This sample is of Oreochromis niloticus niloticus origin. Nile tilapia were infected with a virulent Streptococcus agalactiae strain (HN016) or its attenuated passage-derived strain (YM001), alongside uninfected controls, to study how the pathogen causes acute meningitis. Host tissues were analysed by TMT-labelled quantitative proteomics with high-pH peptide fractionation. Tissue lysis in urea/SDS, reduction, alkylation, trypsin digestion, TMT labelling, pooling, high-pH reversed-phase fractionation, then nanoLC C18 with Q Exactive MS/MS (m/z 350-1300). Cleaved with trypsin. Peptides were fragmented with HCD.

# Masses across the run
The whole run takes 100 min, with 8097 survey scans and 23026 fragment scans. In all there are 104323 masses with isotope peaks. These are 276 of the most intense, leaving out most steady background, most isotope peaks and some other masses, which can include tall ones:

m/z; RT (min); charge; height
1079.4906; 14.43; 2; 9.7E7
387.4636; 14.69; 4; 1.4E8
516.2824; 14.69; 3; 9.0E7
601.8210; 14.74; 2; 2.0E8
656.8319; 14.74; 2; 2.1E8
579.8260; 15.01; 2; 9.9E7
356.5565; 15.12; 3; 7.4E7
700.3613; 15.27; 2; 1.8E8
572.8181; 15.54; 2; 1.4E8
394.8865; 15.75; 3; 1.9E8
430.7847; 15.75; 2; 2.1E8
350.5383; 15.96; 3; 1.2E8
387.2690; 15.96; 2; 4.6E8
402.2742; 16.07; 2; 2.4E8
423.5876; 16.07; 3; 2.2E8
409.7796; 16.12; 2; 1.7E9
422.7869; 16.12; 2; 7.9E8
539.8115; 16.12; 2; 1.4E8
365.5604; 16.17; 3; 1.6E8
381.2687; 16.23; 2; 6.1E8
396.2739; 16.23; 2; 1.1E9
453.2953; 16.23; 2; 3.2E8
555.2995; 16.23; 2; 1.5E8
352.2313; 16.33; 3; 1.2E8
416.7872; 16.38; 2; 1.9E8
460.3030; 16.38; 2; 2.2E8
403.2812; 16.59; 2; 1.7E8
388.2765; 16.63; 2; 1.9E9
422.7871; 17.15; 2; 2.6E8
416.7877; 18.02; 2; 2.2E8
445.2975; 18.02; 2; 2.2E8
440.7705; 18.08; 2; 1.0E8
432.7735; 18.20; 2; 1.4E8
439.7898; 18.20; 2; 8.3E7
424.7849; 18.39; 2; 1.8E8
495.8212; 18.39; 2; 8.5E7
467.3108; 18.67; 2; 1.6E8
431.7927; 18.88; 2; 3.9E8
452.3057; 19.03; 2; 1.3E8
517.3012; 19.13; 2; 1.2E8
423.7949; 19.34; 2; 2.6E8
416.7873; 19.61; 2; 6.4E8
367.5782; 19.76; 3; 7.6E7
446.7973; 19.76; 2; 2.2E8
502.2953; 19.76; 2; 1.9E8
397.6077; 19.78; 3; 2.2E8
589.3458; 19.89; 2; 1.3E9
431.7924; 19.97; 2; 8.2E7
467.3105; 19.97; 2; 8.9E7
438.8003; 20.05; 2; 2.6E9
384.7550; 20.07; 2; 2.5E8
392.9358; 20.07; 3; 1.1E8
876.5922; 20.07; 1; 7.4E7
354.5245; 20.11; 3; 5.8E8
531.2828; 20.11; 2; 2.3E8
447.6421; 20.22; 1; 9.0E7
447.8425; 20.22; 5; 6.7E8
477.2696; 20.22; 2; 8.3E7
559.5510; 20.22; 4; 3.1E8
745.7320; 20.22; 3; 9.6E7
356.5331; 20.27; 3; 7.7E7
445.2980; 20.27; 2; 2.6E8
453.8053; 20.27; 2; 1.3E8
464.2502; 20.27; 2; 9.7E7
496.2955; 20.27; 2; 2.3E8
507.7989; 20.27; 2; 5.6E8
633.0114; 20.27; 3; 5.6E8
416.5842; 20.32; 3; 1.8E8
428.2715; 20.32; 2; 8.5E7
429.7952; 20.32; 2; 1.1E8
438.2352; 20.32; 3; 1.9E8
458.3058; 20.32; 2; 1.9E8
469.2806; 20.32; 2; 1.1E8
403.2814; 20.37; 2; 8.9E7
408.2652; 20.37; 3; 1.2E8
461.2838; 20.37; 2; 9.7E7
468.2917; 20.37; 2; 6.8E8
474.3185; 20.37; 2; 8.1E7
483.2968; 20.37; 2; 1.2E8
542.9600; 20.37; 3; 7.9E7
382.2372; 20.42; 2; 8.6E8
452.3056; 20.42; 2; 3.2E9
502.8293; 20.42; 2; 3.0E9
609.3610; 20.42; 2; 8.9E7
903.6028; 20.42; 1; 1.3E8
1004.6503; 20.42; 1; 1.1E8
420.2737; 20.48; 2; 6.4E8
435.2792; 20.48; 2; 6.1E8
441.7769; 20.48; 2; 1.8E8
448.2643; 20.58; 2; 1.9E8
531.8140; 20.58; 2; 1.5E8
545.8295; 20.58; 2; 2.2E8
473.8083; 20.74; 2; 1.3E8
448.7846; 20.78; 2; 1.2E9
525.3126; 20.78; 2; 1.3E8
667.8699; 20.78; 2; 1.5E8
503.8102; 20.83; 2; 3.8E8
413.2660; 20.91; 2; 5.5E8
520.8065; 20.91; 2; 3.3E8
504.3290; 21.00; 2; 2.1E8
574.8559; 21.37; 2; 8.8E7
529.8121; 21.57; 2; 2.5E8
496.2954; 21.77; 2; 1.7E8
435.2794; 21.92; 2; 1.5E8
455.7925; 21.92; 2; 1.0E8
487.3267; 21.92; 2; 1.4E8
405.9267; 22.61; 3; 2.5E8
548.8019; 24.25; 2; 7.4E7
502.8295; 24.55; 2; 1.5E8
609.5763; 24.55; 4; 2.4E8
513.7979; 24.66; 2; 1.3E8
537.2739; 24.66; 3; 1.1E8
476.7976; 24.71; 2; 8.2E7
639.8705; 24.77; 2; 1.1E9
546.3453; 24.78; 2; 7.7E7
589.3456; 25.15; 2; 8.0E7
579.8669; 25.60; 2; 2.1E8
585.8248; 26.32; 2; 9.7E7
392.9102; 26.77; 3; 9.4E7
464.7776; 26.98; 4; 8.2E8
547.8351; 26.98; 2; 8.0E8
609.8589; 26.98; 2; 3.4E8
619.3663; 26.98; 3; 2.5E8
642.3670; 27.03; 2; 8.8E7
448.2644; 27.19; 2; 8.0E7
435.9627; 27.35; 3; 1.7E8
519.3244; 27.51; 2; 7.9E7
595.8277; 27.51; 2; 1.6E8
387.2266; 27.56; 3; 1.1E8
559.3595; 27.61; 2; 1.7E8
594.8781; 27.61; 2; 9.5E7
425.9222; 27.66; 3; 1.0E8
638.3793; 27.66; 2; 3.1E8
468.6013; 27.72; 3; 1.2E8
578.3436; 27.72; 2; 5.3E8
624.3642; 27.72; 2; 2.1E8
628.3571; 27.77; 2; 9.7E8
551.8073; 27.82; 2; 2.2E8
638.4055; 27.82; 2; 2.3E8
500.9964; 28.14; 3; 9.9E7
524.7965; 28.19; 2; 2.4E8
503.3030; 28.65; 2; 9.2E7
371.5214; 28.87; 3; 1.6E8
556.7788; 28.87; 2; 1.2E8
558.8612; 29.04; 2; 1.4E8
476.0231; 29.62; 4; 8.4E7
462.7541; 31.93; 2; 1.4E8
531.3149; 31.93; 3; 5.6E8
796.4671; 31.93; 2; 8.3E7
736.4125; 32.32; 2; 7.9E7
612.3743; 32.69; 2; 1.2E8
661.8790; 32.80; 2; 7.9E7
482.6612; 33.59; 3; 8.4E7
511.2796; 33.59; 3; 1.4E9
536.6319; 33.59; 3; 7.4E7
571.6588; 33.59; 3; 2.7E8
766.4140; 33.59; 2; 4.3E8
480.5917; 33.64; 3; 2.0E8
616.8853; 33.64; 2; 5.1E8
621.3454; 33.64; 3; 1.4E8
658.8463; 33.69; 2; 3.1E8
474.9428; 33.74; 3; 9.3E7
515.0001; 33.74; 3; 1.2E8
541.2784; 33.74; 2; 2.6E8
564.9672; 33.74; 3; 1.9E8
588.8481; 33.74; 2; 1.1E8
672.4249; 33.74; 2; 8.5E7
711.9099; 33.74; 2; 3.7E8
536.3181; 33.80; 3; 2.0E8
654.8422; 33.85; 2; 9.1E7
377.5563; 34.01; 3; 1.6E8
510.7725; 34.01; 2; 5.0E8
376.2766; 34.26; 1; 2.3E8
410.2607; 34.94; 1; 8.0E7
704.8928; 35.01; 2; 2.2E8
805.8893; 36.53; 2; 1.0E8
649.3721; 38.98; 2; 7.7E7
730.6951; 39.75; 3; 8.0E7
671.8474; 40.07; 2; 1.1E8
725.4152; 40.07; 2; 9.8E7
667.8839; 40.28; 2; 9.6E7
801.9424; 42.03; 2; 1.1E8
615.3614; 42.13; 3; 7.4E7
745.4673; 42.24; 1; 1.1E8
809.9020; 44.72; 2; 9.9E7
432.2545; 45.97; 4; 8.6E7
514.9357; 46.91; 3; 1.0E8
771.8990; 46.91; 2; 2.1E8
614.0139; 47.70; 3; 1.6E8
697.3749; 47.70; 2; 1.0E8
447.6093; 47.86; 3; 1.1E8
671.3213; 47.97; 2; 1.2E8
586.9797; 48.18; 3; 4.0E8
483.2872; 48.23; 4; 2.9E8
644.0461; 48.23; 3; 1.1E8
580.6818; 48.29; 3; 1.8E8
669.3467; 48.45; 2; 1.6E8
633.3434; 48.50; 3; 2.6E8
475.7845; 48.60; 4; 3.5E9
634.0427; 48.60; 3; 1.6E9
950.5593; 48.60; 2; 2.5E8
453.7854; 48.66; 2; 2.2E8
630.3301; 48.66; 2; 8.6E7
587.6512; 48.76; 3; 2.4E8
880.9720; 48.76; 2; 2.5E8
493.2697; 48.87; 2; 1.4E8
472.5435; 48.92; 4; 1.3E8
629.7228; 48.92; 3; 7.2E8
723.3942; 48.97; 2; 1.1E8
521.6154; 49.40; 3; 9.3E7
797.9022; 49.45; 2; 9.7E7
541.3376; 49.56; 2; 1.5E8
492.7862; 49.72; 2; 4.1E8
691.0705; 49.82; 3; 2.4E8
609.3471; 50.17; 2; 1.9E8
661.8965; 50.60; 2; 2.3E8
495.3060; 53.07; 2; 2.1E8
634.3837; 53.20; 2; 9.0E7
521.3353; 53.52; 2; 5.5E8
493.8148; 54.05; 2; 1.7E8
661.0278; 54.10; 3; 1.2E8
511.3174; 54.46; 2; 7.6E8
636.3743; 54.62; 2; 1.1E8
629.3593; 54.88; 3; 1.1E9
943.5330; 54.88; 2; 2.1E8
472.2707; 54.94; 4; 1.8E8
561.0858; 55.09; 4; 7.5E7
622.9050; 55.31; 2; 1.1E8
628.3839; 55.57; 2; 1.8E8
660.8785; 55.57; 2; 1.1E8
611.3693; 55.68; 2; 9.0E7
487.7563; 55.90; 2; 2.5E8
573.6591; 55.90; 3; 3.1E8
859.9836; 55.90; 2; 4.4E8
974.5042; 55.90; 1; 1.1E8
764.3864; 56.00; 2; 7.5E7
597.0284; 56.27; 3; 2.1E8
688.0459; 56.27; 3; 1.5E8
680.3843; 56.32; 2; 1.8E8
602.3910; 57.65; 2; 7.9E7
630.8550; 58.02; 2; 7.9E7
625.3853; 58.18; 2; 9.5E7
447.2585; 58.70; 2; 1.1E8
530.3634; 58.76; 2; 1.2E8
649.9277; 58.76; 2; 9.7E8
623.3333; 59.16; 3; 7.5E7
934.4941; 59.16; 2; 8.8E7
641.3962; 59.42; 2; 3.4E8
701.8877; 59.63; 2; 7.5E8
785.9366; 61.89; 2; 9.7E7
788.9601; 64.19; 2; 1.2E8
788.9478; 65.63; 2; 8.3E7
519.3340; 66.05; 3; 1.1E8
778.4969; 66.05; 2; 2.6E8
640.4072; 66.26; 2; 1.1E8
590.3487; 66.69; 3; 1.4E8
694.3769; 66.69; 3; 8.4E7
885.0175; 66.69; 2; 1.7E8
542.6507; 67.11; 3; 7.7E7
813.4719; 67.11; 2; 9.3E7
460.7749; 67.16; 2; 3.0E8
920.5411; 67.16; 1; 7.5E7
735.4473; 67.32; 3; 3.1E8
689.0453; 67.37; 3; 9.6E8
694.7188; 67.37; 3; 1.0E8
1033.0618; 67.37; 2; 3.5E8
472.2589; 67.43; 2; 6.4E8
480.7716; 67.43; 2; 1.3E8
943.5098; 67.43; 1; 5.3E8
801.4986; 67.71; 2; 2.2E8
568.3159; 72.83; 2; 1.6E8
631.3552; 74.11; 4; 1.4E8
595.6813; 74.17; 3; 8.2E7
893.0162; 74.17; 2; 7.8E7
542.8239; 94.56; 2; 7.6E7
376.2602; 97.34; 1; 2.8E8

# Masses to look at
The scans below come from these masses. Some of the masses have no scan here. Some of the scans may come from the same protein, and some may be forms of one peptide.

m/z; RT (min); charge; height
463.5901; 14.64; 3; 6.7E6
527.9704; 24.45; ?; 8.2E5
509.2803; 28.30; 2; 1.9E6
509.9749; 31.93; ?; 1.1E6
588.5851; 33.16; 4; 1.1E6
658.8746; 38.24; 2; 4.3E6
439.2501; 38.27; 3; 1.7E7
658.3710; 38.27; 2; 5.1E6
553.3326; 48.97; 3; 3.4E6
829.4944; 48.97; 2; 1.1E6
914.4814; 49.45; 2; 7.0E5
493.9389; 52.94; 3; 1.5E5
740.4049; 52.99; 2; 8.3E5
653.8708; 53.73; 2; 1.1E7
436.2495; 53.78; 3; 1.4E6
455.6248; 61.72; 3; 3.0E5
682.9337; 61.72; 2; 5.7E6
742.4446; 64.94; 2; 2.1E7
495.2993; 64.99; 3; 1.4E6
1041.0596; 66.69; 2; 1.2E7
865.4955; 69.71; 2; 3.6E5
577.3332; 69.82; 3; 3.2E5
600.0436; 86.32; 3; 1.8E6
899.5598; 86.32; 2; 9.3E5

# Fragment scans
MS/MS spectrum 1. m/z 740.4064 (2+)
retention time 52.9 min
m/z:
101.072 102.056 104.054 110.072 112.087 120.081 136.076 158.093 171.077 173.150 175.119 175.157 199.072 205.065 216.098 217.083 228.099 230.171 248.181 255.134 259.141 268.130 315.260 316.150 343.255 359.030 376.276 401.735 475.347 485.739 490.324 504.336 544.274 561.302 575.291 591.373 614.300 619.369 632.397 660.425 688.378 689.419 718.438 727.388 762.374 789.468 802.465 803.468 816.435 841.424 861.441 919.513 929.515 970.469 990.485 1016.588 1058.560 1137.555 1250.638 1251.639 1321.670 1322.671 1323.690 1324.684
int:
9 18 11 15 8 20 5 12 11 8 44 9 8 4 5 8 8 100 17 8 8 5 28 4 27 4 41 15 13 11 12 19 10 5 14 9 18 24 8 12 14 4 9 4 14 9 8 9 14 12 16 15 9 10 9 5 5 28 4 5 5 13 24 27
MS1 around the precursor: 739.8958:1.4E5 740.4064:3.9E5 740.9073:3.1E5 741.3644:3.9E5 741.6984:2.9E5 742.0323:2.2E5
Annotation: 102.056 = imm E; 112.087 = imm R-NH3; 120.081 = imm F; 158.093 = y1-NH3; 175.119 = y1; 230.171 = cleaved tag; 259.141 = y2-NH3; 315.260 = a1; 343.255 = b1; 490.324 = b2; 544.274 = y5-NH3; 561.302 = y5; 591.373 = a3; 619.369 = b3; 718.438 = b4; 762.374 = y8; 861.441 = y9; 919.513 = b7; 990.485 = y10; 1137.555 = y11
Interpretation: [TMT6plex]-LFEVGGSPSTTR (prob. 99%)
Source protein: Serine/threonine-protein phosphatase (ppp3ccb, I3K3U3)

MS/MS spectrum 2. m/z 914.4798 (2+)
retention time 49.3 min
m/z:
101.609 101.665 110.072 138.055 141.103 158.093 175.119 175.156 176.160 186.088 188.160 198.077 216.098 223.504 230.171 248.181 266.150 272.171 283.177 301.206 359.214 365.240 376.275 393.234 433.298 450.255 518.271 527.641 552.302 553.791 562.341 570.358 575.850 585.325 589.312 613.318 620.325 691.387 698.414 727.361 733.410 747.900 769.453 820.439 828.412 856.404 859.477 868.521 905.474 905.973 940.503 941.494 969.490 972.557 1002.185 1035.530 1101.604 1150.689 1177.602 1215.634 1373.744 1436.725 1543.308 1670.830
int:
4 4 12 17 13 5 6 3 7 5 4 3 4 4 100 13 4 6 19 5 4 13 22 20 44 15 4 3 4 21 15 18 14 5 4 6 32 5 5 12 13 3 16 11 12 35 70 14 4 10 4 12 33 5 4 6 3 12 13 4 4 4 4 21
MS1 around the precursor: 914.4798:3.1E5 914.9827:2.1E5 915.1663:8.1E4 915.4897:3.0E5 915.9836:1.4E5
Annotation: 230.171 = cleaved tag; 365.240 = a1; 376.275 = y1; 393.234 = b1; 433.298 = y2; 450.255 = b2; 562.341 = y3; 585.325 = a3; 613.318 = b3; 691.387 = y4; 727.361 = b4; 828.412 = a5; 856.404 = b5; 859.477 = y6; 905.474 = precursor-H2O++; 905.973 = precursor-NH3++; 941.494 = a6; 969.490 = b6; 972.557 = y7; 1101.604 = y8; 1215.634 = y9
Interpretation: [TMT6plex]-YGYNELPAEEGK[TMT6plex] (prob. 99%)
Source protein: Calcium-transporting ATPase (atp2a1, A0A669CFJ8)

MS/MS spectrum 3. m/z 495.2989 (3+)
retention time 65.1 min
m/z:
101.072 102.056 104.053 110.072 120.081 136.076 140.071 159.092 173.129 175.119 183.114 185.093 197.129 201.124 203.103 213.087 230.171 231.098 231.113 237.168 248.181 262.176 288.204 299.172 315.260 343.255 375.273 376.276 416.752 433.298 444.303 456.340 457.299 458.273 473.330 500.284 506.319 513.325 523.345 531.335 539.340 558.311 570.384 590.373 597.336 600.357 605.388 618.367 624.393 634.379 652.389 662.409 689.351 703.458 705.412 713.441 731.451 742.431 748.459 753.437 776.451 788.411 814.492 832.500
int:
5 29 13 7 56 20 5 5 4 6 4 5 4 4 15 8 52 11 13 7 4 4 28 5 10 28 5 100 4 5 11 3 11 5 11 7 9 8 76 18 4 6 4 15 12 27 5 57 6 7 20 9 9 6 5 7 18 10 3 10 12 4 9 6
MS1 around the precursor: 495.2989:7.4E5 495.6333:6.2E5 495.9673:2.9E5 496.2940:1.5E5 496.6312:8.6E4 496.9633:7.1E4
Annotation: 102.056 = imm E; 120.081 = imm F; 173.129 = int SL-CO; 183.114 = int SL-H2O; 201.124 = int SL; 203.103 = int TE-CO; 213.087 = int TE-H2O; 230.171 = cleaved tag; 231.098 = int TE; 262.176 = y2++; 315.260 = a1; 343.255 = b1; 376.276 = y1; 444.303 = b2; 506.319 = y2-NH3; 513.325 = b3-H2O; 523.345 = y2; 531.335 = b3; 590.373 = a4; 600.357 = b4-H2O; 618.367 = b4; 634.379 = y3-H2O; 652.389 = y3; 703.458 = a5; 713.441 = b5-H2O; 731.451 = b5; 753.437 = y4; 814.492 = b6-H2O; 832.500 = b6
Interpretation: [TMT6plex]-LTSSLTEFK[TMT6plex] (prob. 99%)
Source protein: Collagen type VI alpha 1 chain (COL6A1, A0A669E637)

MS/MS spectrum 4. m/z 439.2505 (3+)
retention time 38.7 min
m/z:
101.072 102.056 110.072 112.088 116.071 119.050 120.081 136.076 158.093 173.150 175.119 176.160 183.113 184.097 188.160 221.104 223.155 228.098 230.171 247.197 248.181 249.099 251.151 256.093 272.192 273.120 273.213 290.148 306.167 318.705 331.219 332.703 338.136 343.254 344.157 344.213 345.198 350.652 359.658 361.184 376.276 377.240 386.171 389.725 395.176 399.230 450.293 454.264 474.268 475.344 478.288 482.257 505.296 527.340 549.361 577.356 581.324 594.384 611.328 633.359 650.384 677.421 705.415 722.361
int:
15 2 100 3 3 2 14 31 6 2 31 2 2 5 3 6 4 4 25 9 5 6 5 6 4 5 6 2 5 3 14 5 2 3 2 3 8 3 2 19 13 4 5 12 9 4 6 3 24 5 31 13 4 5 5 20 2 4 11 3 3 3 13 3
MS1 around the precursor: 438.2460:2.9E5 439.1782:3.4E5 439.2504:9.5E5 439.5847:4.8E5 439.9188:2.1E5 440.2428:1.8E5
Annotation: 101.072 = imm Q; 110.072 = imm H; 112.088 = imm R-NH3; 120.081 = imm F; 158.093 = y1-NH3; 175.119 = y1; 223.155 = int HL-CO; 230.171 = cleaved tag; 251.151 = int HL; 273.120 = y2-NH3; 290.148 = y2; 306.167 = y5++; 331.219 = b1; 344.157 = y3-NH3; 361.184 = y3; 450.293 = a2; 474.268 = y4; 478.288 = b2; 549.361 = a3; 577.356 = b3; 611.328 = y5; 677.421 = a4; 705.415 = b4; 722.361 = y6-NH3
Interpretation: [TMT6plex]-TFVQHLADR (prob. 99%)
Source protein: Collagen type VI alpha 1 chain (COL6A1, A0A669E637)

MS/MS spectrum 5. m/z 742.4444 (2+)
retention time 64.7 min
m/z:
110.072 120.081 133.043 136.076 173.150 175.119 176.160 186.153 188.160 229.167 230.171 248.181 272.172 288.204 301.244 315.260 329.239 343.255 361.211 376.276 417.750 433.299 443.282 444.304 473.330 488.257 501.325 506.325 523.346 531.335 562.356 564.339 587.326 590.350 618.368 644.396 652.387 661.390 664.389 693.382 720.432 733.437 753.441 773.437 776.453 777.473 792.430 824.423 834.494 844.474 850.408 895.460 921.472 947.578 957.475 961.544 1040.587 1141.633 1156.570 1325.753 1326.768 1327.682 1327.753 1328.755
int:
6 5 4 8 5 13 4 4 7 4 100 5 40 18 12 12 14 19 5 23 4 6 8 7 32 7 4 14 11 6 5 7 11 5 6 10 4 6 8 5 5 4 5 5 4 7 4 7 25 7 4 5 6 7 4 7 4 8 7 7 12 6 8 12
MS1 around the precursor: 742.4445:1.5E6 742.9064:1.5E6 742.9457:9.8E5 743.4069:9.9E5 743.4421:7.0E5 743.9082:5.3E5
Same neutral mass as scan 3, in a different charge state and at about the same time. The peaks in common include scan 3's b1, b2, b3, b4, y1, y2, y3 and y4.
Annotation: 120.081 = imm F; 230.171 = cleaved tag; 315.260 = a1; 343.255 = b1; 376.276 = y1; 444.304 = b2; 523.346 = y2; 531.335 = b3; 618.368 = b4; 652.387 = y3; 733.437 = precursor-H2O++; 753.441 = y4; 961.544 = b7; 1040.587 = y7; 1141.633 = y8
Interpretation: [TMT6plex]-LTSSLTEFK[TMT6plex] (prob. 99%)
Source protein: Collagen type VI alpha 1 chain (COL6A1, A0A669E637)
Likely also present: [TMT6plex]-VNFAMEMGK[TMT6plex] (2+), giving 433.299 = y2; 443.282 = b2; 564.339 = y3; 590.350 = b3; 661.390 = b4; 693.382 = y4; 792.430 = b5; 824.423 = y5; 895.460 = y6; 921.472 = b6; 1156.570 = y8

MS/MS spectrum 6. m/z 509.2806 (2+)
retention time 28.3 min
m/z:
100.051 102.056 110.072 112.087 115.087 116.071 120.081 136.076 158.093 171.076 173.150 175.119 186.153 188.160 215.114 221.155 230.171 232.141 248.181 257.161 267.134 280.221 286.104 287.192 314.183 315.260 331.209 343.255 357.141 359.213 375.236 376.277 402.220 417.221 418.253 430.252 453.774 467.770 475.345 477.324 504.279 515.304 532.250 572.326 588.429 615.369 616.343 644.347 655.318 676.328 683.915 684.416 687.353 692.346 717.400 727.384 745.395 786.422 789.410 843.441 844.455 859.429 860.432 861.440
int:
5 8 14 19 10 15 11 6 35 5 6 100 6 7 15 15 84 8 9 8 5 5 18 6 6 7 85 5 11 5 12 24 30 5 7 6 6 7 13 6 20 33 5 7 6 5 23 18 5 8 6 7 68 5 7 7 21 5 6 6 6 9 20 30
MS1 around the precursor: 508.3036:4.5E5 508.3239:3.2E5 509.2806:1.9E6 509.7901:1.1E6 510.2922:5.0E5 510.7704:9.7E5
Annotation: 112.087 = imm R-NH3; 158.093 = y1-NH3; 175.119 = y1; 215.114 = y2-NH3; 230.171 = cleaved tag; 232.141 = y2; 287.192 = b1; 314.183 = y3-NH3; 331.209 = y3; 402.220 = b2; 515.304 = b3; 572.326 = b4; 616.343 = y6; 687.353 = b5; 786.422 = b6; 843.441 = b7
Interpretation: [TMT6plex]-GDIGDVGR (prob. 99%)
Source protein: a variant or close relative of Collagen type VI alpha 1 chain (COL6A1, A0A669E637)
Likely also present: [TMT6plex]-LGDETVR (2+), giving 375.236 = y3; 504.279 = y4; 644.347 = b4; 676.328 = y6; 745.395 = b5

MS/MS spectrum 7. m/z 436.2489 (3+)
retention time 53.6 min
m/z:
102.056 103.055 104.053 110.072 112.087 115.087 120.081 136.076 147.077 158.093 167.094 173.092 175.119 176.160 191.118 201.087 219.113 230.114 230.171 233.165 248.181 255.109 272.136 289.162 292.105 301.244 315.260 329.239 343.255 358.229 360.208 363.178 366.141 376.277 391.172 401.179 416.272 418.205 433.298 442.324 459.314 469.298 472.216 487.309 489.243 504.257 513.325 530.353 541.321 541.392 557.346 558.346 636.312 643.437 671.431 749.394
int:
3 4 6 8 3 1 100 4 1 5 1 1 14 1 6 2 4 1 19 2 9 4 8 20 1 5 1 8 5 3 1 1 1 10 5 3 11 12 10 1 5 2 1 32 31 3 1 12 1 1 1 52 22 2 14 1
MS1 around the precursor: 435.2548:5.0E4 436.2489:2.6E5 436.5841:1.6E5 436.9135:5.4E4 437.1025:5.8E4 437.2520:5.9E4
Annotation: 102.056 = imm E; 112.087 = imm R-NH3; 120.081 = imm F; 158.093 = y1-NH3; 173.092 = int AE-CO; 175.119 = y1; 191.118 = int FA-CO; 201.087 = int AE; 219.113 = int FA; 230.114 = int SAA; 230.171 = cleaved tag; 272.136 = y2-NH3; 289.162 = y2; 301.244 = a1; 329.239 = b1; 401.179 = y3-NH3; 416.272 = b2; 418.205 = y3; 459.314 = a3; 469.298 = b3-H2O; 472.216 = y4-NH3; 487.309 = b3; 489.243 = y4; 530.353 = a4; 558.346 = b4; 636.312 = y5; 643.437 = a5; 671.431 = b5; 749.394 = y6
Interpretation: [TMT6plex]-VSAALFAENR (prob. 99%)
Source protein: Xaa-Pro dipeptidase (PEPD, I3J430)

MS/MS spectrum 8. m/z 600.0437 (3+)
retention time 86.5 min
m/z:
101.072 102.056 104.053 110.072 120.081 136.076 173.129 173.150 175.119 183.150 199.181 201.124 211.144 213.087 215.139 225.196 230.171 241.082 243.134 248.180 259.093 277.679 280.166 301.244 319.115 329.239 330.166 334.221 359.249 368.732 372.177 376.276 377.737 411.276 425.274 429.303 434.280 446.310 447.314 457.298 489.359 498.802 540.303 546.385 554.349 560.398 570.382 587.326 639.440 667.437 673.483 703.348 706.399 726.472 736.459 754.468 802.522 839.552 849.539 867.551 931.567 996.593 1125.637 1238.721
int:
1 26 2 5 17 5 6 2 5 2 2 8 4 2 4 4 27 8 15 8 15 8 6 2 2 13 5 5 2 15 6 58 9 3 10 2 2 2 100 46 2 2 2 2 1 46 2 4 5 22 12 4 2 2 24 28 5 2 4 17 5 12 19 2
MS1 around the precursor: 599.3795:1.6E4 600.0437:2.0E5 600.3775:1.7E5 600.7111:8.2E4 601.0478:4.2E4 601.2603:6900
Annotation: 101.072 = imm Q; 102.056 = imm E; 173.129 = int LS-CO; 183.150 = int PL-CO; 201.124 = int LS; 211.144 = int PL; 215.139 = int LE-CO; 230.171 = cleaved tag; 241.082 = int EE-H2O; 243.134 = int LE; 259.093 = int EE; 301.244 = a1; 329.239 = b1; 330.166 = int SLE; 359.249 = y1-NH3; 372.177 = int LEE; 376.276 = y1; 429.303 = a2; 447.314 = y2; 457.298 = b2; 540.303 = int PLSLE; 554.349 = b3; 560.398 = y3; 639.440 = a4; 667.437 = b4; 673.483 = y4; 726.472 = a5; 736.459 = b5-H2O; 754.468 = b5; 802.522 = y5; 839.552 = a6; 849.539 = b6-H2O; 867.551 = b6; 931.567 = y6; 996.593 = b7; 1125.637 = b8; 1238.721 = b9
Interpretation: [TMT6plex]-VQPLSLEELLAK[TMT6plex] (prob. 99%)
Source protein: Probable ATP-dependent RNA helicase DDX23 (DDX23, A0A669BYP8)

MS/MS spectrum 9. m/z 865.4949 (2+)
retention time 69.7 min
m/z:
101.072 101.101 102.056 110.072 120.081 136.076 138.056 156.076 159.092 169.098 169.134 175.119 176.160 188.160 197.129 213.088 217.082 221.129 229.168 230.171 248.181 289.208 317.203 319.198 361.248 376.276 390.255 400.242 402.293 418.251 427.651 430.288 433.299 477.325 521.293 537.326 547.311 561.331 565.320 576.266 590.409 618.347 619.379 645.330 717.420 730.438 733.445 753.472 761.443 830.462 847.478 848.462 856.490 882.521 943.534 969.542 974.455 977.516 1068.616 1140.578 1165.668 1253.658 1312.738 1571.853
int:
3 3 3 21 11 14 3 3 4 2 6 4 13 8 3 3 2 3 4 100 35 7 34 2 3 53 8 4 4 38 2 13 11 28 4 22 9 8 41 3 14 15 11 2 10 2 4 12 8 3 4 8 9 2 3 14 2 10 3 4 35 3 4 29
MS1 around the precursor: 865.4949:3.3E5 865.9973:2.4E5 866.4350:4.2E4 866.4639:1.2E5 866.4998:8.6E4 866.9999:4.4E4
Annotation: 102.056 = imm E; 120.081 = imm F; 136.076 = imm Y; 169.134 = int PV-CO; 197.129 = int PV; 217.082 = int SE; 230.171 = cleaved tag; 289.208 = a1; 317.203 = b1; 376.276 = y1; 390.255 = a2; 400.242 = b2-H2O; 418.251 = b2; 477.325 = y2; 537.326 = a3; 547.311 = b3-H2O; 565.320 = b3; 576.266 = int PVSEY; 590.409 = y3; 733.445 = a5; 753.472 = y4; 761.443 = b5; 830.462 = b6-H2O; 856.490 = precursor-H2O++; 882.521 = y5; 969.542 = y6; 977.516 = b7; 1068.616 = y7; 1140.578 = b8; 1165.668 = y8; 1253.658 = b9; 1312.738 = y9
Interpretation: [TMT6plex]-STFPVSEYLTK[TMT6plex] (prob. 99%)
Source protein: Microsomal triglyceride transfer protein (MTTP, I3KAW4)

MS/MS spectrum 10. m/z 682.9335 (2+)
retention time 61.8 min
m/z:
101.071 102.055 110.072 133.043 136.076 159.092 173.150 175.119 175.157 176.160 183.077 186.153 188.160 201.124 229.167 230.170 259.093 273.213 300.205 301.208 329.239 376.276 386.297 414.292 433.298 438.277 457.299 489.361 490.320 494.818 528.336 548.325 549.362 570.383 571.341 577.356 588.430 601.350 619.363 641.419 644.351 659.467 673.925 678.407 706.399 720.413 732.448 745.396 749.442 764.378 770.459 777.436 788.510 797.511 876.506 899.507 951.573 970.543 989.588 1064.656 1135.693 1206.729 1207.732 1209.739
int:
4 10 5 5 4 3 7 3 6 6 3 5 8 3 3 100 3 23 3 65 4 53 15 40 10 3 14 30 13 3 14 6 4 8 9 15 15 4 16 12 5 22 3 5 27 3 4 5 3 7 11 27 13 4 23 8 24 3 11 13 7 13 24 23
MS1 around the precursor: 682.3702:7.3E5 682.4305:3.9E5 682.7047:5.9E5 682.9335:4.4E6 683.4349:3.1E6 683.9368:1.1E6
Annotation: 102.055 = imm E; 136.076 = imm Y; 230.170 = cleaved tag; 273.213 = a1; 301.208 = b1; 376.276 = y1; 386.297 = a2; 414.292 = b2; 489.361 = y2; 549.362 = a3; 577.356 = b3; 588.430 = y3; 659.467 = y4; 673.925 = precursor-H2O++; 678.407 = a4; 706.399 = b4; 749.442 = a5; 777.436 = b5; 788.510 = y5; 876.506 = b6; 951.573 = y6; 989.588 = b7; 1064.656 = y7
Interpretation: [TMT6plex]-AIYEAVLK[TMT6plex] (prob. 99%)
Source protein: Xaa-Pro dipeptidase (PEPD, I3J430)
Likely also present: [TMT6plex]-VQALEEANNDLENK[TMT6plex] (3+), giving 457.299 = b2; 490.320 = y2; 528.336 = b3; 619.363 = y3; 641.419 = b4; 732.448 = y4; 770.459 = b5; 899.507 = b6; 970.543 = b7

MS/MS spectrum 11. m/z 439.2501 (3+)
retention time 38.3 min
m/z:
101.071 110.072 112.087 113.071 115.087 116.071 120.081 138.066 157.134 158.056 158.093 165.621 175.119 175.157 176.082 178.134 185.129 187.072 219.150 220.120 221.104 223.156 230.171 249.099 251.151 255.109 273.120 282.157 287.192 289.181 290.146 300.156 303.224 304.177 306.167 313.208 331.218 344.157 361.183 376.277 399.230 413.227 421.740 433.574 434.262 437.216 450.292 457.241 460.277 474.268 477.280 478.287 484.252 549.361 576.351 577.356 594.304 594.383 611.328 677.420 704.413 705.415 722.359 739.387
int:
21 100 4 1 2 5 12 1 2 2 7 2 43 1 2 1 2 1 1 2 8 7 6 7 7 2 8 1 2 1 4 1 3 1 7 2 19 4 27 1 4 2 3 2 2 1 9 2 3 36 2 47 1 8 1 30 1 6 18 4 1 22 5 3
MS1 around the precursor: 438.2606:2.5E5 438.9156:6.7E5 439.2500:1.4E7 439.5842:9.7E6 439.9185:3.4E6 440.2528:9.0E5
The same precursor as scan 4 and at about the same time. Recurring here: scan 4's b3, b4, y1, y2, y3, y4, y5 and y5++.
Annotation: 101.071 = imm Q; 110.072 = imm H; 112.087 = imm R-NH3; 120.081 = imm F; 157.134 = int LA-CO; 158.093 = y1-NH3; 175.119 = y1; 185.129 = int LA; 187.072 = int AD; 223.156 = int HL-CO; 230.171 = cleaved tag; 251.151 = int HL; 273.120 = y2-NH3; 290.146 = y2; 300.156 = int LAD; 303.224 = a1; 306.167 = y5++; 331.218 = b1; 344.157 = y3-NH3; 361.183 = y3; 413.227 = b5-NH3++; 421.740 = b5++; 433.574 = precursor-NH3+++; 437.216 = int HLAD; 450.292 = a2; 457.241 = y4-NH3; 460.277 = b2-H2O; 474.268 = y4; 478.287 = b2; 549.361 = a3; 577.356 = b3; 594.304 = y5-NH3; 611.328 = y5; 677.420 = a4; 705.415 = b4; 722.359 = y6-NH3; 739.387 = y6
Interpretation: [TMT6plex]-TFVQHLADR (prob. 99%)
Source protein: Collagen type VI alpha 1 chain (COL6A1, A0A669E637)

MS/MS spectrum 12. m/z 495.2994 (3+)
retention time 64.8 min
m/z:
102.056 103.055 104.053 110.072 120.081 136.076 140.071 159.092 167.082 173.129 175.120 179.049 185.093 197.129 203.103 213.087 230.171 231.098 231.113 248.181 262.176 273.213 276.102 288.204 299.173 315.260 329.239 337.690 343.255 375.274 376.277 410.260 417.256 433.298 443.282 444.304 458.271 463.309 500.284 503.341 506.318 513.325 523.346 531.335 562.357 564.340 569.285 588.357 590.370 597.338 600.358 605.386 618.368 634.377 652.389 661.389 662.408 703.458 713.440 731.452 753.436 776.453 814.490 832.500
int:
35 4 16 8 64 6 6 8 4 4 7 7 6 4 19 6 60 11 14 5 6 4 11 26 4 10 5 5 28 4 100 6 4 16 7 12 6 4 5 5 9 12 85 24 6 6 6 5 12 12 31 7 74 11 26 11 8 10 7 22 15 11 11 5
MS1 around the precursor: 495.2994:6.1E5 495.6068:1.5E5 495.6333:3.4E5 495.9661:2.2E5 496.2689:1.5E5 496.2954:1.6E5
Same precursor as scan 3 and at about the same time. Recurring here: that scan's b4, b5, b6, y1, y2, y2++, y3 and y4.
Annotation: 102.056 = imm E; 120.081 = imm F; 203.103 = int TE-CO; 213.087 = int TE-H2O; 230.171 = cleaved tag; 231.098 = int TE; 262.176 = y2++; 315.260 = a1; 343.255 = b1; 376.277 = y1; 444.304 = b2; 503.341 = a3; 506.318 = y2-NH3; 513.325 = b3-H2O; 523.346 = y2; 531.335 = b3; 590.370 = a4; 600.358 = b4-H2O; 618.368 = b4; 634.377 = y3-H2O; 652.389 = y3; 703.458 = a5; 713.440 = b5-H2O; 731.452 = b5; 753.436 = y4; 814.490 = b6-H2O; 832.500 = b6
Interpretation: [TMT6plex]-LTSSLTEFK[TMT6plex] (prob. 99%)
Source protein: Collagen type VI alpha 1 chain (COL6A1, A0A669E637)

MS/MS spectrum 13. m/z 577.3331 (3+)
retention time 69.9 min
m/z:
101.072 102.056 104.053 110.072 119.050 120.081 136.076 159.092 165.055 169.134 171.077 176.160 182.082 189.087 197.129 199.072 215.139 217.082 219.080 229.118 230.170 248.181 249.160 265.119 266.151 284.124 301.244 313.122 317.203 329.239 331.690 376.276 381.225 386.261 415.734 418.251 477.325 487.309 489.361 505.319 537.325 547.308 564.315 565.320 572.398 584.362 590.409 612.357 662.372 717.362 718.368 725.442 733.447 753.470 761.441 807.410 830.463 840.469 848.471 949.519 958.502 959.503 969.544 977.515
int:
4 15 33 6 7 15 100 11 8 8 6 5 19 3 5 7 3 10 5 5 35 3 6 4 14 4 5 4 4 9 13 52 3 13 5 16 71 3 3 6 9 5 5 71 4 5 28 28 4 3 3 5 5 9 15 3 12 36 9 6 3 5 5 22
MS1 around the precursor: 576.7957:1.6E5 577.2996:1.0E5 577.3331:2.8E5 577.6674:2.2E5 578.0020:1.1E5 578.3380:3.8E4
Same neutral mass as scan 9, in a different charge state and at about the same time. Shared peaks include scan 9's b3, b5, b7, y1, y2, y3, y4 and y6.
Annotation: 102.056 = imm E; 120.081 = imm F; 136.076 = imm Y; 169.134 = int PV-CO; 189.087 = int SE-CO; 197.129 = int PV; 199.072 = int SE-H2O; 215.139 = int LT; 217.082 = int SE; 230.170 = cleaved tag; 317.203 = b1; 376.276 = y1; 418.251 = b2; 477.325 = y2; 537.325 = a3; 547.308 = b3-H2O; 565.320 = b3; 572.398 = y3-H2O; 590.409 = y3; 662.372 = b4; 733.447 = a5; 753.470 = y4; 761.441 = b5; 830.463 = b6-H2O; 848.471 = b6; 949.519 = a7; 959.503 = b7-H2O; 969.544 = y6; 977.515 = b7
Interpretation: [TMT6plex]-STFPVSEYLTK[TMT6plex] (prob. 99%)
Source protein: Microsomal triglyceride transfer protein (MTTP, I3KAW4)

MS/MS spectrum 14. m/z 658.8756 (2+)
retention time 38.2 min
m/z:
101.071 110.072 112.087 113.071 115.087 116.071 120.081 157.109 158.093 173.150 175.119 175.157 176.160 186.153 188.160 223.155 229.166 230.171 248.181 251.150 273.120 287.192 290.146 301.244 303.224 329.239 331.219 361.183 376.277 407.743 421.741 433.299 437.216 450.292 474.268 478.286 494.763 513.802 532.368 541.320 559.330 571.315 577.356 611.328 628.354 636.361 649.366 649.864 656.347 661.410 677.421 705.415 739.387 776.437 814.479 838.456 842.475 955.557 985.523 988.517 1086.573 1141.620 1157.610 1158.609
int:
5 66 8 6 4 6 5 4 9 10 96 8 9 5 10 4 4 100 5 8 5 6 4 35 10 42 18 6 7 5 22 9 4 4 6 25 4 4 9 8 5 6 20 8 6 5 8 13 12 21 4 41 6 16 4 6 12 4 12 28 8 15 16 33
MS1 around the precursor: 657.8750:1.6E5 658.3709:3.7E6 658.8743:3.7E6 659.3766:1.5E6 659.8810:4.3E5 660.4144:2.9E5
Annotation: 101.071 = imm Q; 110.072 = imm H; 112.087 = imm R-NH3; 120.081 = imm F; 157.109 = y1-H2O; 158.093 = y1-NH3; 175.119 = y1; 223.155 = int HL-CO; 230.171 = cleaved tag; 251.150 = int HL; 273.120 = y2-NH3; 290.146 = y2; 303.224 = a1; 331.219 = b1; 361.183 = y3; 421.741 = b5++; 437.216 = int HLAD; 450.292 = a2; 474.268 = y4; 478.286 = b2; 513.802 = b7++; 571.315 = b8++; 577.356 = b3; 611.328 = y5; 649.366 = precursor-H2O++; 649.864 = precursor-NH3++; 677.421 = a4; 705.415 = b4; 739.387 = y6; 814.479 = a5; 838.456 = y7; 842.475 = b5; 955.557 = b6; 985.523 = y8; 1141.620 = b8
Interpretation: [TMT6plex]-TFVQHLADR picked at isotope +1 (prob. 99%)
Source protein: Collagen type VI alpha 1 chain (COL6A1, A0A669E637)

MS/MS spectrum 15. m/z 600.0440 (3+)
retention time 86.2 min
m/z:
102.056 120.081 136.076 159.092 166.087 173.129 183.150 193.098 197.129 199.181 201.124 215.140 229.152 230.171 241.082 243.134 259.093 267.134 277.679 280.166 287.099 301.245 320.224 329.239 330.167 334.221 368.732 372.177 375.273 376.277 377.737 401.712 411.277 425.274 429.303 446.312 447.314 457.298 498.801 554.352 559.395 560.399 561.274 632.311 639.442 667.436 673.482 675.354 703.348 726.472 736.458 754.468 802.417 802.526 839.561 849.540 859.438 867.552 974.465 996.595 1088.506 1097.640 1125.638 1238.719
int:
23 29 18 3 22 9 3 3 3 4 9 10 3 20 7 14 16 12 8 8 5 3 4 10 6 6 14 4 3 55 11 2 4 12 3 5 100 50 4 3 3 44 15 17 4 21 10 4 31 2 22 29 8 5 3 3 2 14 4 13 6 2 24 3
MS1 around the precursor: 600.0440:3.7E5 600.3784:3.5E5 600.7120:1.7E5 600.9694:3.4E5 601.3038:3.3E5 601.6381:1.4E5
The same precursor as scan 8 and at about the same time. Shared peaks include that scan's b7, b8, b9, y1, y2, y3, y4 and y5.
Annotation: 102.056 = imm E; 173.129 = int LS-CO; 201.124 = int LS; 215.140 = int LE-CO; 230.171 = cleaved tag; 241.082 = int EE-H2O; 243.134 = int LE; 259.093 = int EE; 301.245 = a1; 329.239 = b1; 330.167 = int SLE; 372.177 = int LEE; 376.277 = y1; 429.303 = a2; 447.314 = y2; 457.298 = b2; 554.352 = b3; 560.399 = y3; 639.442 = a4; 667.436 = b4; 673.482 = y4; 726.472 = a5; 736.458 = b5-H2O; 754.468 = b5; 802.526 = y5; 839.561 = a6; 849.540 = b6-H2O; 867.552 = b6; 996.595 = b7; 1097.640 = a8; 1125.638 = b8; 1238.719 = b9
Interpretation: [TMT6plex]-VQPLSLEELLAK[TMT6plex] (prob. 99%)
Source protein: Probable ATP-dependent RNA helicase DDX23 (DDX23, A0A669BYP8)

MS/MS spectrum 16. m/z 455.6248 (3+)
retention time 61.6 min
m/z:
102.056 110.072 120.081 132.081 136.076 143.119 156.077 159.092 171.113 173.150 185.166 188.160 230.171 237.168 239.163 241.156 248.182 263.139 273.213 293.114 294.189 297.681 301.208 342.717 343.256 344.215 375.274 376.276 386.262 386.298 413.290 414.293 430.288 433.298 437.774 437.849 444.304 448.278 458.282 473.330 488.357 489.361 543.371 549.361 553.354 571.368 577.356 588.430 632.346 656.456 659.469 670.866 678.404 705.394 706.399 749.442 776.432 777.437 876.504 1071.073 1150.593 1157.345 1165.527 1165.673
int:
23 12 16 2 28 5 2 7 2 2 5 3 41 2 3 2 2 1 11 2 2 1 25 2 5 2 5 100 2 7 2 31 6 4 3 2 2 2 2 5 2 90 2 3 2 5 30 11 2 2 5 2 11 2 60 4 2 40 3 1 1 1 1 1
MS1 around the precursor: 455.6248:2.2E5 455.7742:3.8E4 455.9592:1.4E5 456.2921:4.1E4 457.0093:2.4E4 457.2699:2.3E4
The same neutral mass as scan 10, at another charge and at about the same time. Shared peaks include scan 10's b3, b4, b5, b6, y1, y2, y3 and y4.
Annotation: 102.056 = imm E; 136.076 = imm Y; 143.119 = int AV-CO; 171.113 = int AV; 230.171 = cleaved tag; 273.213 = a1; 293.114 = int YE; 301.208 = b1; 376.276 = y1; 386.298 = a2; 414.293 = b2; 489.361 = y2; 549.361 = a3; 577.356 = b3; 588.430 = y3; 659.469 = y4; 678.404 = a4; 706.399 = b4; 749.442 = a5; 777.437 = b5; 876.504 = b6
Interpretation: [TMT6plex]-AIYEAVLK[TMT6plex] (prob. 99%)
Source protein: Xaa-Pro dipeptidase (PEPD, I3J430)

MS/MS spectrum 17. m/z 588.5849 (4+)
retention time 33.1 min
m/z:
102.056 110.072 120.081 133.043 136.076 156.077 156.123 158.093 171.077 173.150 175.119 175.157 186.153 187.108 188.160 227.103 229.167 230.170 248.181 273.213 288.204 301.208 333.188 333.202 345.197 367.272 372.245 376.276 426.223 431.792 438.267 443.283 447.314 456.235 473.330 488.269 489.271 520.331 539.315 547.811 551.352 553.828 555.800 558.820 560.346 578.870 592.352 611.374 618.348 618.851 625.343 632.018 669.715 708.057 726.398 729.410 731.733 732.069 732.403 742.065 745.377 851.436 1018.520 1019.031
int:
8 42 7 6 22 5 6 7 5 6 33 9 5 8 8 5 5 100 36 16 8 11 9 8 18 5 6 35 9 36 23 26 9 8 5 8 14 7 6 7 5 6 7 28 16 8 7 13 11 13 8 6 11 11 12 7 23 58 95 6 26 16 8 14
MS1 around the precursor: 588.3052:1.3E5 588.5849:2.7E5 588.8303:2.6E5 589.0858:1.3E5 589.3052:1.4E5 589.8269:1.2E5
Annotation: 102.056 = imm E; 230.170 = cleaved tag; 345.197 = b1; 367.272 = y2++; 376.276 = y1; 431.792 = y3++; 553.828 = y5++; 558.820 = b6++; 618.348 = y6++; 618.851 = y6++ 13C; 632.018 = y10+++; 669.715 = y11+++; 745.377 = b9++
Interpretation: [TMT6plex]-DIK[TMT6plex]GEDEEDEK[TMT6plex]K[TMT6plex] (prob. 99%)
Source protein: Probable ATP-dependent RNA helicase DDX23 (DDX23, A0A669BYP8)

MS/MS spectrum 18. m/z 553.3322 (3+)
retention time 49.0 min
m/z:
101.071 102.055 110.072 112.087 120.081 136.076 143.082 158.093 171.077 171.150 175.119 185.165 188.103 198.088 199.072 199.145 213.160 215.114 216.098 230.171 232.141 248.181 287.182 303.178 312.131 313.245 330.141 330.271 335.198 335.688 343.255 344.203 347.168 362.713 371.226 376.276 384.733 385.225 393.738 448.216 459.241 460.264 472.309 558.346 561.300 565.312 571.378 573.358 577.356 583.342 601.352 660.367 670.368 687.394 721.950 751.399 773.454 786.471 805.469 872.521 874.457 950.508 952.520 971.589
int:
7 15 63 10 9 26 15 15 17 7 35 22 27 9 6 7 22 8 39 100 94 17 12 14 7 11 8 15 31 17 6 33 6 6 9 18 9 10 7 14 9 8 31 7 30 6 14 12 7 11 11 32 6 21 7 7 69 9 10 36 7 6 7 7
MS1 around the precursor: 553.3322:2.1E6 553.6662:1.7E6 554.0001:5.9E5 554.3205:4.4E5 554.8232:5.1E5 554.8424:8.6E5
Annotation: 112.087 = imm R-NH3; 158.093 = y1-NH3; 171.150 = int VV-CO; 175.119 = y1; 185.165 = int VL-CO; 188.103 = a2; 198.088 = b2-H2O; 199.072 = b2-NH3; 199.145 = int VV; 213.160 = int VL; 215.114 = y2-NH3; 216.098 = b2; 230.171 = cleaved tag; 232.141 = y2; 312.131 = b3-H2O; 330.141 = b3; 335.198 = b4-H2O++; 335.688 = b4-NH3++; 344.203 = b4++; 347.168 = y3; 384.733 = b5-H2O++; 385.225 = b5-NH3++; 393.738 = b5++; 448.216 = y4; 472.309 = int NK[TMT6plex]; 561.300 = y5; 571.378 = int NK[TMT6plex]V; 573.358 = int TNK[TMT6plex]; 660.367 = y6; 670.368 = b4-NH3; 687.394 = b4; 721.950 = y11++; 773.454 = y7; 786.471 = b5; 872.521 = y8; 971.589 = y9
Interpretation: NTNK[TMT6plex]VVLVLTDGR (prob. 99%)
Source protein: Collagen type VI alpha 1 chain (COL6A1, A0A669E637)

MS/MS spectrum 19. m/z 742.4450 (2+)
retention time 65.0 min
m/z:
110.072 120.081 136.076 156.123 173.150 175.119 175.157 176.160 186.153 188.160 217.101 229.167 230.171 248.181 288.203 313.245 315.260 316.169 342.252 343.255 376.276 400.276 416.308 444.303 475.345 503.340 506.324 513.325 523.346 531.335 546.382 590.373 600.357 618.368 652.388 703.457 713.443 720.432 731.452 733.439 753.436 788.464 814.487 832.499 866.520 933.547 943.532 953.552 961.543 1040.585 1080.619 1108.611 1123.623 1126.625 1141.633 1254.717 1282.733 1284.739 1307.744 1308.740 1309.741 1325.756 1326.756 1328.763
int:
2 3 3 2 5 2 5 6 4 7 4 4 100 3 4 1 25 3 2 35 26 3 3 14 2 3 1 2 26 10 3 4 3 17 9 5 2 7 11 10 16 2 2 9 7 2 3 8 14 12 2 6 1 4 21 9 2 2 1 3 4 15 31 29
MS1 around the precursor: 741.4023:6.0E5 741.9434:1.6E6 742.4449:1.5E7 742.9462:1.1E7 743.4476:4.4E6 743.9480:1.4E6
The same neutral mass as scan 3, at another charge and at about the same time. Shared peaks include that scan's b3, b4, b5, b6, y1, y2, y3 and y4.
Annotation: 120.081 = imm F; 230.171 = cleaved tag; 315.260 = a1; 343.255 = b1; 376.276 = y1; 416.308 = a2; 444.303 = b2; 503.340 = a3; 506.324 = y2-NH3; 513.325 = b3-H2O; 523.346 = y2; 531.335 = b3; 590.373 = a4; 600.357 = b4-H2O; 618.368 = b4; 652.388 = y3; 703.457 = a5; 713.443 = b5-H2O; 731.452 = b5; 733.439 = precursor-H2O++; 753.436 = y4; 814.487 = b6-H2O; 832.499 = b6; 866.520 = y5; 933.547 = a7; 943.532 = b7-H2O; 953.552 = y6; 961.543 = b7; 1040.585 = y7; 1080.619 = a8; 1108.611 = b8; 1123.623 = y8-H2O; 1141.633 = y8
Interpretation: [TMT6plex]-LTSSLTEFK[TMT6plex] (prob. 99%)
Source protein: Collagen type VI alpha 1 chain (COL6A1, A0A669E637)

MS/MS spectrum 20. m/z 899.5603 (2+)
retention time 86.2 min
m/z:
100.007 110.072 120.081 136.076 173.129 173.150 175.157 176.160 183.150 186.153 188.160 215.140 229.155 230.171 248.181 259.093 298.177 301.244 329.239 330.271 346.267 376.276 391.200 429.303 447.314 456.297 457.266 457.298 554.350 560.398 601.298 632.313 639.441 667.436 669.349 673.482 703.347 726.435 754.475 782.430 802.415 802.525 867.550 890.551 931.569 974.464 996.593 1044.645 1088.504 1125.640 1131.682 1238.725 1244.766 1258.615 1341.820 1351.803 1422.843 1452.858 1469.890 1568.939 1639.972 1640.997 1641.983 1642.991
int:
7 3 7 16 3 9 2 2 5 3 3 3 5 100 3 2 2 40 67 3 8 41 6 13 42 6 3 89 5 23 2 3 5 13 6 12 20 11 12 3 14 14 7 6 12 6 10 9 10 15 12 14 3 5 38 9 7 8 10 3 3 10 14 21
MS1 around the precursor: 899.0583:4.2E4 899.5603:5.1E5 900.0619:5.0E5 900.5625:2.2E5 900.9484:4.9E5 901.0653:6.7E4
Same neutral mass as scan 8, at another charge and at about the same time. Shared peaks include that scan's b8, b9, y1, y2, y3, y4, y5 and y6.
Annotation: 230.171 = cleaved tag; 259.093 = int EE; 298.177 = int PLS; 301.244 = a1; 329.239 = b1; 376.276 = y1; 429.303 = a2; 447.314 = y2; 457.298 = b2; 554.350 = b3; 560.398 = y3; 639.441 = a4; 667.436 = b4; 669.349 = int PLSLEE; 673.482 = y4; 726.435 = y11-H2O++; 802.525 = y5; 867.550 = b6; 890.551 = precursor-H2O++; 931.569 = y6; 996.593 = b7; 1044.645 = y7; 1125.640 = b8; 1131.682 = y8; 1238.725 = b9; 1244.766 = y9; 1341.820 = y10; 1351.803 = b10; 1422.843 = b11; 1452.858 = y11-NH3; 1469.890 = y11
Interpretation: [TMT6plex]-VQPLSLEELLAK[TMT6plex] (prob. 99%)
Source protein: Probable ATP-dependent RNA helicase DDX23 (DDX23, A0A669BYP8)

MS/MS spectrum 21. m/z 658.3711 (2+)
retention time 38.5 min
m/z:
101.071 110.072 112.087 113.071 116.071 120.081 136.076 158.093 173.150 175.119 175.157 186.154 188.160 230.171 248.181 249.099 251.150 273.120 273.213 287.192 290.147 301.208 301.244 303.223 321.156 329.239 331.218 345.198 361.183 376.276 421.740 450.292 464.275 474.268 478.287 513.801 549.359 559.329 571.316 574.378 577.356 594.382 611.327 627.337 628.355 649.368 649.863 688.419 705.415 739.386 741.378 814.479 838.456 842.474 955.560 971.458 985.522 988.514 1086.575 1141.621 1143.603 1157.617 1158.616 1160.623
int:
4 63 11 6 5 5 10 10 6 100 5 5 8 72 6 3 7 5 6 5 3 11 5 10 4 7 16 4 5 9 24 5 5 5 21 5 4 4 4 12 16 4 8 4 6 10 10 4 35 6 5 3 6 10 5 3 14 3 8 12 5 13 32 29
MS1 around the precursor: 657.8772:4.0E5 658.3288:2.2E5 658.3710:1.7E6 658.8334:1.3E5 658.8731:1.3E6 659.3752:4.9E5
Same neutral mass as scan 11, in a different charge state and at about the same time. The peaks in common include that scan's b4, b5++, y1, y2, y3, y4, y5 and y6.
Annotation: 101.071 = imm Q; 110.072 = imm H; 112.087 = imm R-NH3; 120.081 = imm F; 158.093 = y1-NH3; 175.119 = y1; 230.171 = cleaved tag; 251.150 = int HL; 273.120 = y2-NH3; 290.147 = y2; 303.223 = a1; 331.218 = b1; 361.183 = y3; 421.740 = b5++; 450.292 = a2; 474.268 = y4; 478.287 = b2; 513.801 = b7++; 549.359 = a3; 571.316 = b8++; 577.356 = b3; 611.327 = y5; 649.368 = precursor-H2O++; 649.863 = precursor-NH3++; 705.415 = b4; 739.386 = y6; 814.479 = a5; 838.456 = y7; 842.474 = b5; 955.560 = b6; 985.522 = y8; 1141.621 = b8
Interpretation: [TMT6plex]-TFVQHLADR (prob. 99%)
Source protein: Collagen type VI alpha 1 chain (COL6A1, A0A669E637)

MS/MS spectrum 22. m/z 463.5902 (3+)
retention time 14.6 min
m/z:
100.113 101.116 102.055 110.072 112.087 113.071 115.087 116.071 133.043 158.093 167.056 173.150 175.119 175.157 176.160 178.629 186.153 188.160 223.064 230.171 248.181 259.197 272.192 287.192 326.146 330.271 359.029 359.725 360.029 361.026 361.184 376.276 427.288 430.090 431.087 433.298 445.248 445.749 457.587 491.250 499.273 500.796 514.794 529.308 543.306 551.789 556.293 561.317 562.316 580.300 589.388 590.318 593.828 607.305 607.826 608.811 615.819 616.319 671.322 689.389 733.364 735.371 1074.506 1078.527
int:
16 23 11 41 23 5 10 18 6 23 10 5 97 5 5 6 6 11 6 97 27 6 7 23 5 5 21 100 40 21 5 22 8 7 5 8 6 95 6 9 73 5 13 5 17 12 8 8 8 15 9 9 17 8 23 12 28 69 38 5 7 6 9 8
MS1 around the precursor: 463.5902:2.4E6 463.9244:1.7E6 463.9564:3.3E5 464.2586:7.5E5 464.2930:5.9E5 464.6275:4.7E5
Annotation: 102.055 = imm E; 112.087 = imm R-NH3; 158.093 = y1-NH3; 175.119 = y1; 230.171 = cleaved tag; 259.197 = a1; 287.192 = b1; 359.725 = y4++; 361.184 = y3; 445.749 = y6++; 457.587 = precursor-H2O+++; 499.273 = b3; 514.794 = b6++; 543.306 = b7++; 551.789 = y8++; 556.293 = b4; 607.826 = b8++; 671.322 = b5
Interpretation: [TMT6plex]-GPDGDK[TMT6plex]GER (prob. 99%)
Source protein: Collagen type VI alpha 1 chain (COL6A1, A0A669E637)

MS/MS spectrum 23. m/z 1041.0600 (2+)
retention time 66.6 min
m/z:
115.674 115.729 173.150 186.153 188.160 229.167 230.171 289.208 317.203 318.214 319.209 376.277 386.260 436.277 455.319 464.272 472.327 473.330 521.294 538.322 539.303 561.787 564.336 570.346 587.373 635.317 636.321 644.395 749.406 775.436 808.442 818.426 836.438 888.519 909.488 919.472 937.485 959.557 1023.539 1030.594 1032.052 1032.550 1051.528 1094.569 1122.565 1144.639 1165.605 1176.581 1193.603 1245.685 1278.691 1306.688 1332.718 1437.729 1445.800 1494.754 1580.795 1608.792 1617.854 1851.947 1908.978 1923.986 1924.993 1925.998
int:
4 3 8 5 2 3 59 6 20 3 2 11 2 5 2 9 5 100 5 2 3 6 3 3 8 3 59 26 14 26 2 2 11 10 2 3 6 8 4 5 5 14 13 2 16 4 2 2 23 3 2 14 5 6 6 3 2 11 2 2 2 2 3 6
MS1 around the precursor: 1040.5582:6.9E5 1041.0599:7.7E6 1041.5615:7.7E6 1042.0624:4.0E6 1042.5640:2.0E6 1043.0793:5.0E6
Annotation: none
Interpretation: not identified

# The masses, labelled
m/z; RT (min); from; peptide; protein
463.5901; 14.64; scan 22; [TMT6plex]-GPDGDK[TMT6plex]GER; COL6A1
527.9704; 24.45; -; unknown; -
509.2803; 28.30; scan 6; [TMT6plex]-GDIGDVGR; a variant or close relative of COL6A1
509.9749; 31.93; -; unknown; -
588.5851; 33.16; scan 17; [TMT6plex]-DIK[TMT6plex]GEDEEDEK[TMT6plex]K[TMT6plex]; DDX23
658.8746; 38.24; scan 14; [TMT6plex]-TFVQHLADR picked at isotope +1; COL6A1
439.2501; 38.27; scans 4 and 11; [TMT6plex]-TFVQHLADR; COL6A1
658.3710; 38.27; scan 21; [TMT6plex]-TFVQHLADR; COL6A1
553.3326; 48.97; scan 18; NTNK[TMT6plex]VVLVLTDGR; COL6A1
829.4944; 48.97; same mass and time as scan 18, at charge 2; NTNK[TMT6plex]VVLVLTDGR; COL6A1
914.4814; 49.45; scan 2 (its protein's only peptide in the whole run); [TMT6plex]-YGYNELPAEEGK[TMT6plex]; atp2a1 (rests on one peptide)
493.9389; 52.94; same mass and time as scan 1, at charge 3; [TMT6plex]-LFEVGGSPSTTR; ppp3ccb
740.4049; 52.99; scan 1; [TMT6plex]-LFEVGGSPSTTR; ppp3ccb
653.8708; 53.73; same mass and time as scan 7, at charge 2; [TMT6plex]-VSAALFAENR; PEPD
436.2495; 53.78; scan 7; [TMT6plex]-VSAALFAENR; PEPD
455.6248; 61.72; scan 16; [TMT6plex]-AIYEAVLK[TMT6plex]; PEPD
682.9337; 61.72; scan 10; [TMT6plex]-AIYEAVLK[TMT6plex]; PEPD
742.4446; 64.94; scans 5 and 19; [TMT6plex]-LTSSLTEFK[TMT6plex]; COL6A1
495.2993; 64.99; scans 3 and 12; [TMT6plex]-LTSSLTEFK[TMT6plex]; COL6A1
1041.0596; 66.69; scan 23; unknown; -
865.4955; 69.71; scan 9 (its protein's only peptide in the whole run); [TMT6plex]-STFPVSEYLTK[TMT6plex]; MTTP (rests on one peptide)
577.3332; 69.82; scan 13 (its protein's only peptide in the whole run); [TMT6plex]-STFPVSEYLTK[TMT6plex]; MTTP (rests on one peptide)
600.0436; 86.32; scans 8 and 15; [TMT6plex]-VQPLSLEELLAK[TMT6plex]; DDX23
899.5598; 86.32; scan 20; [TMT6plex]-VQPLSLEELLAK[TMT6plex]; DDX23

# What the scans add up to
- Scans 3, 4, 5, 6, 11, 12, 14, 18, 19, 21 and 22: 5 peptides of Collagen type VI alpha 1 chain (COL6A1, A0A669E637) or of its close relatives.
- Scans 7, 10 and 16: 2 peptides of Xaa-Pro dipeptidase (PEPD, I3J430). These scans cover residues 18-27 and 304-311 of its 490 residues.
- Scans 8, 15, 17 and 20: 2 peptides of Probable ATP-dependent RNA helicase DDX23 (DDX23, A0A669BYP8). These scans cover residues 109-120 and 153-164 of its 834 residues.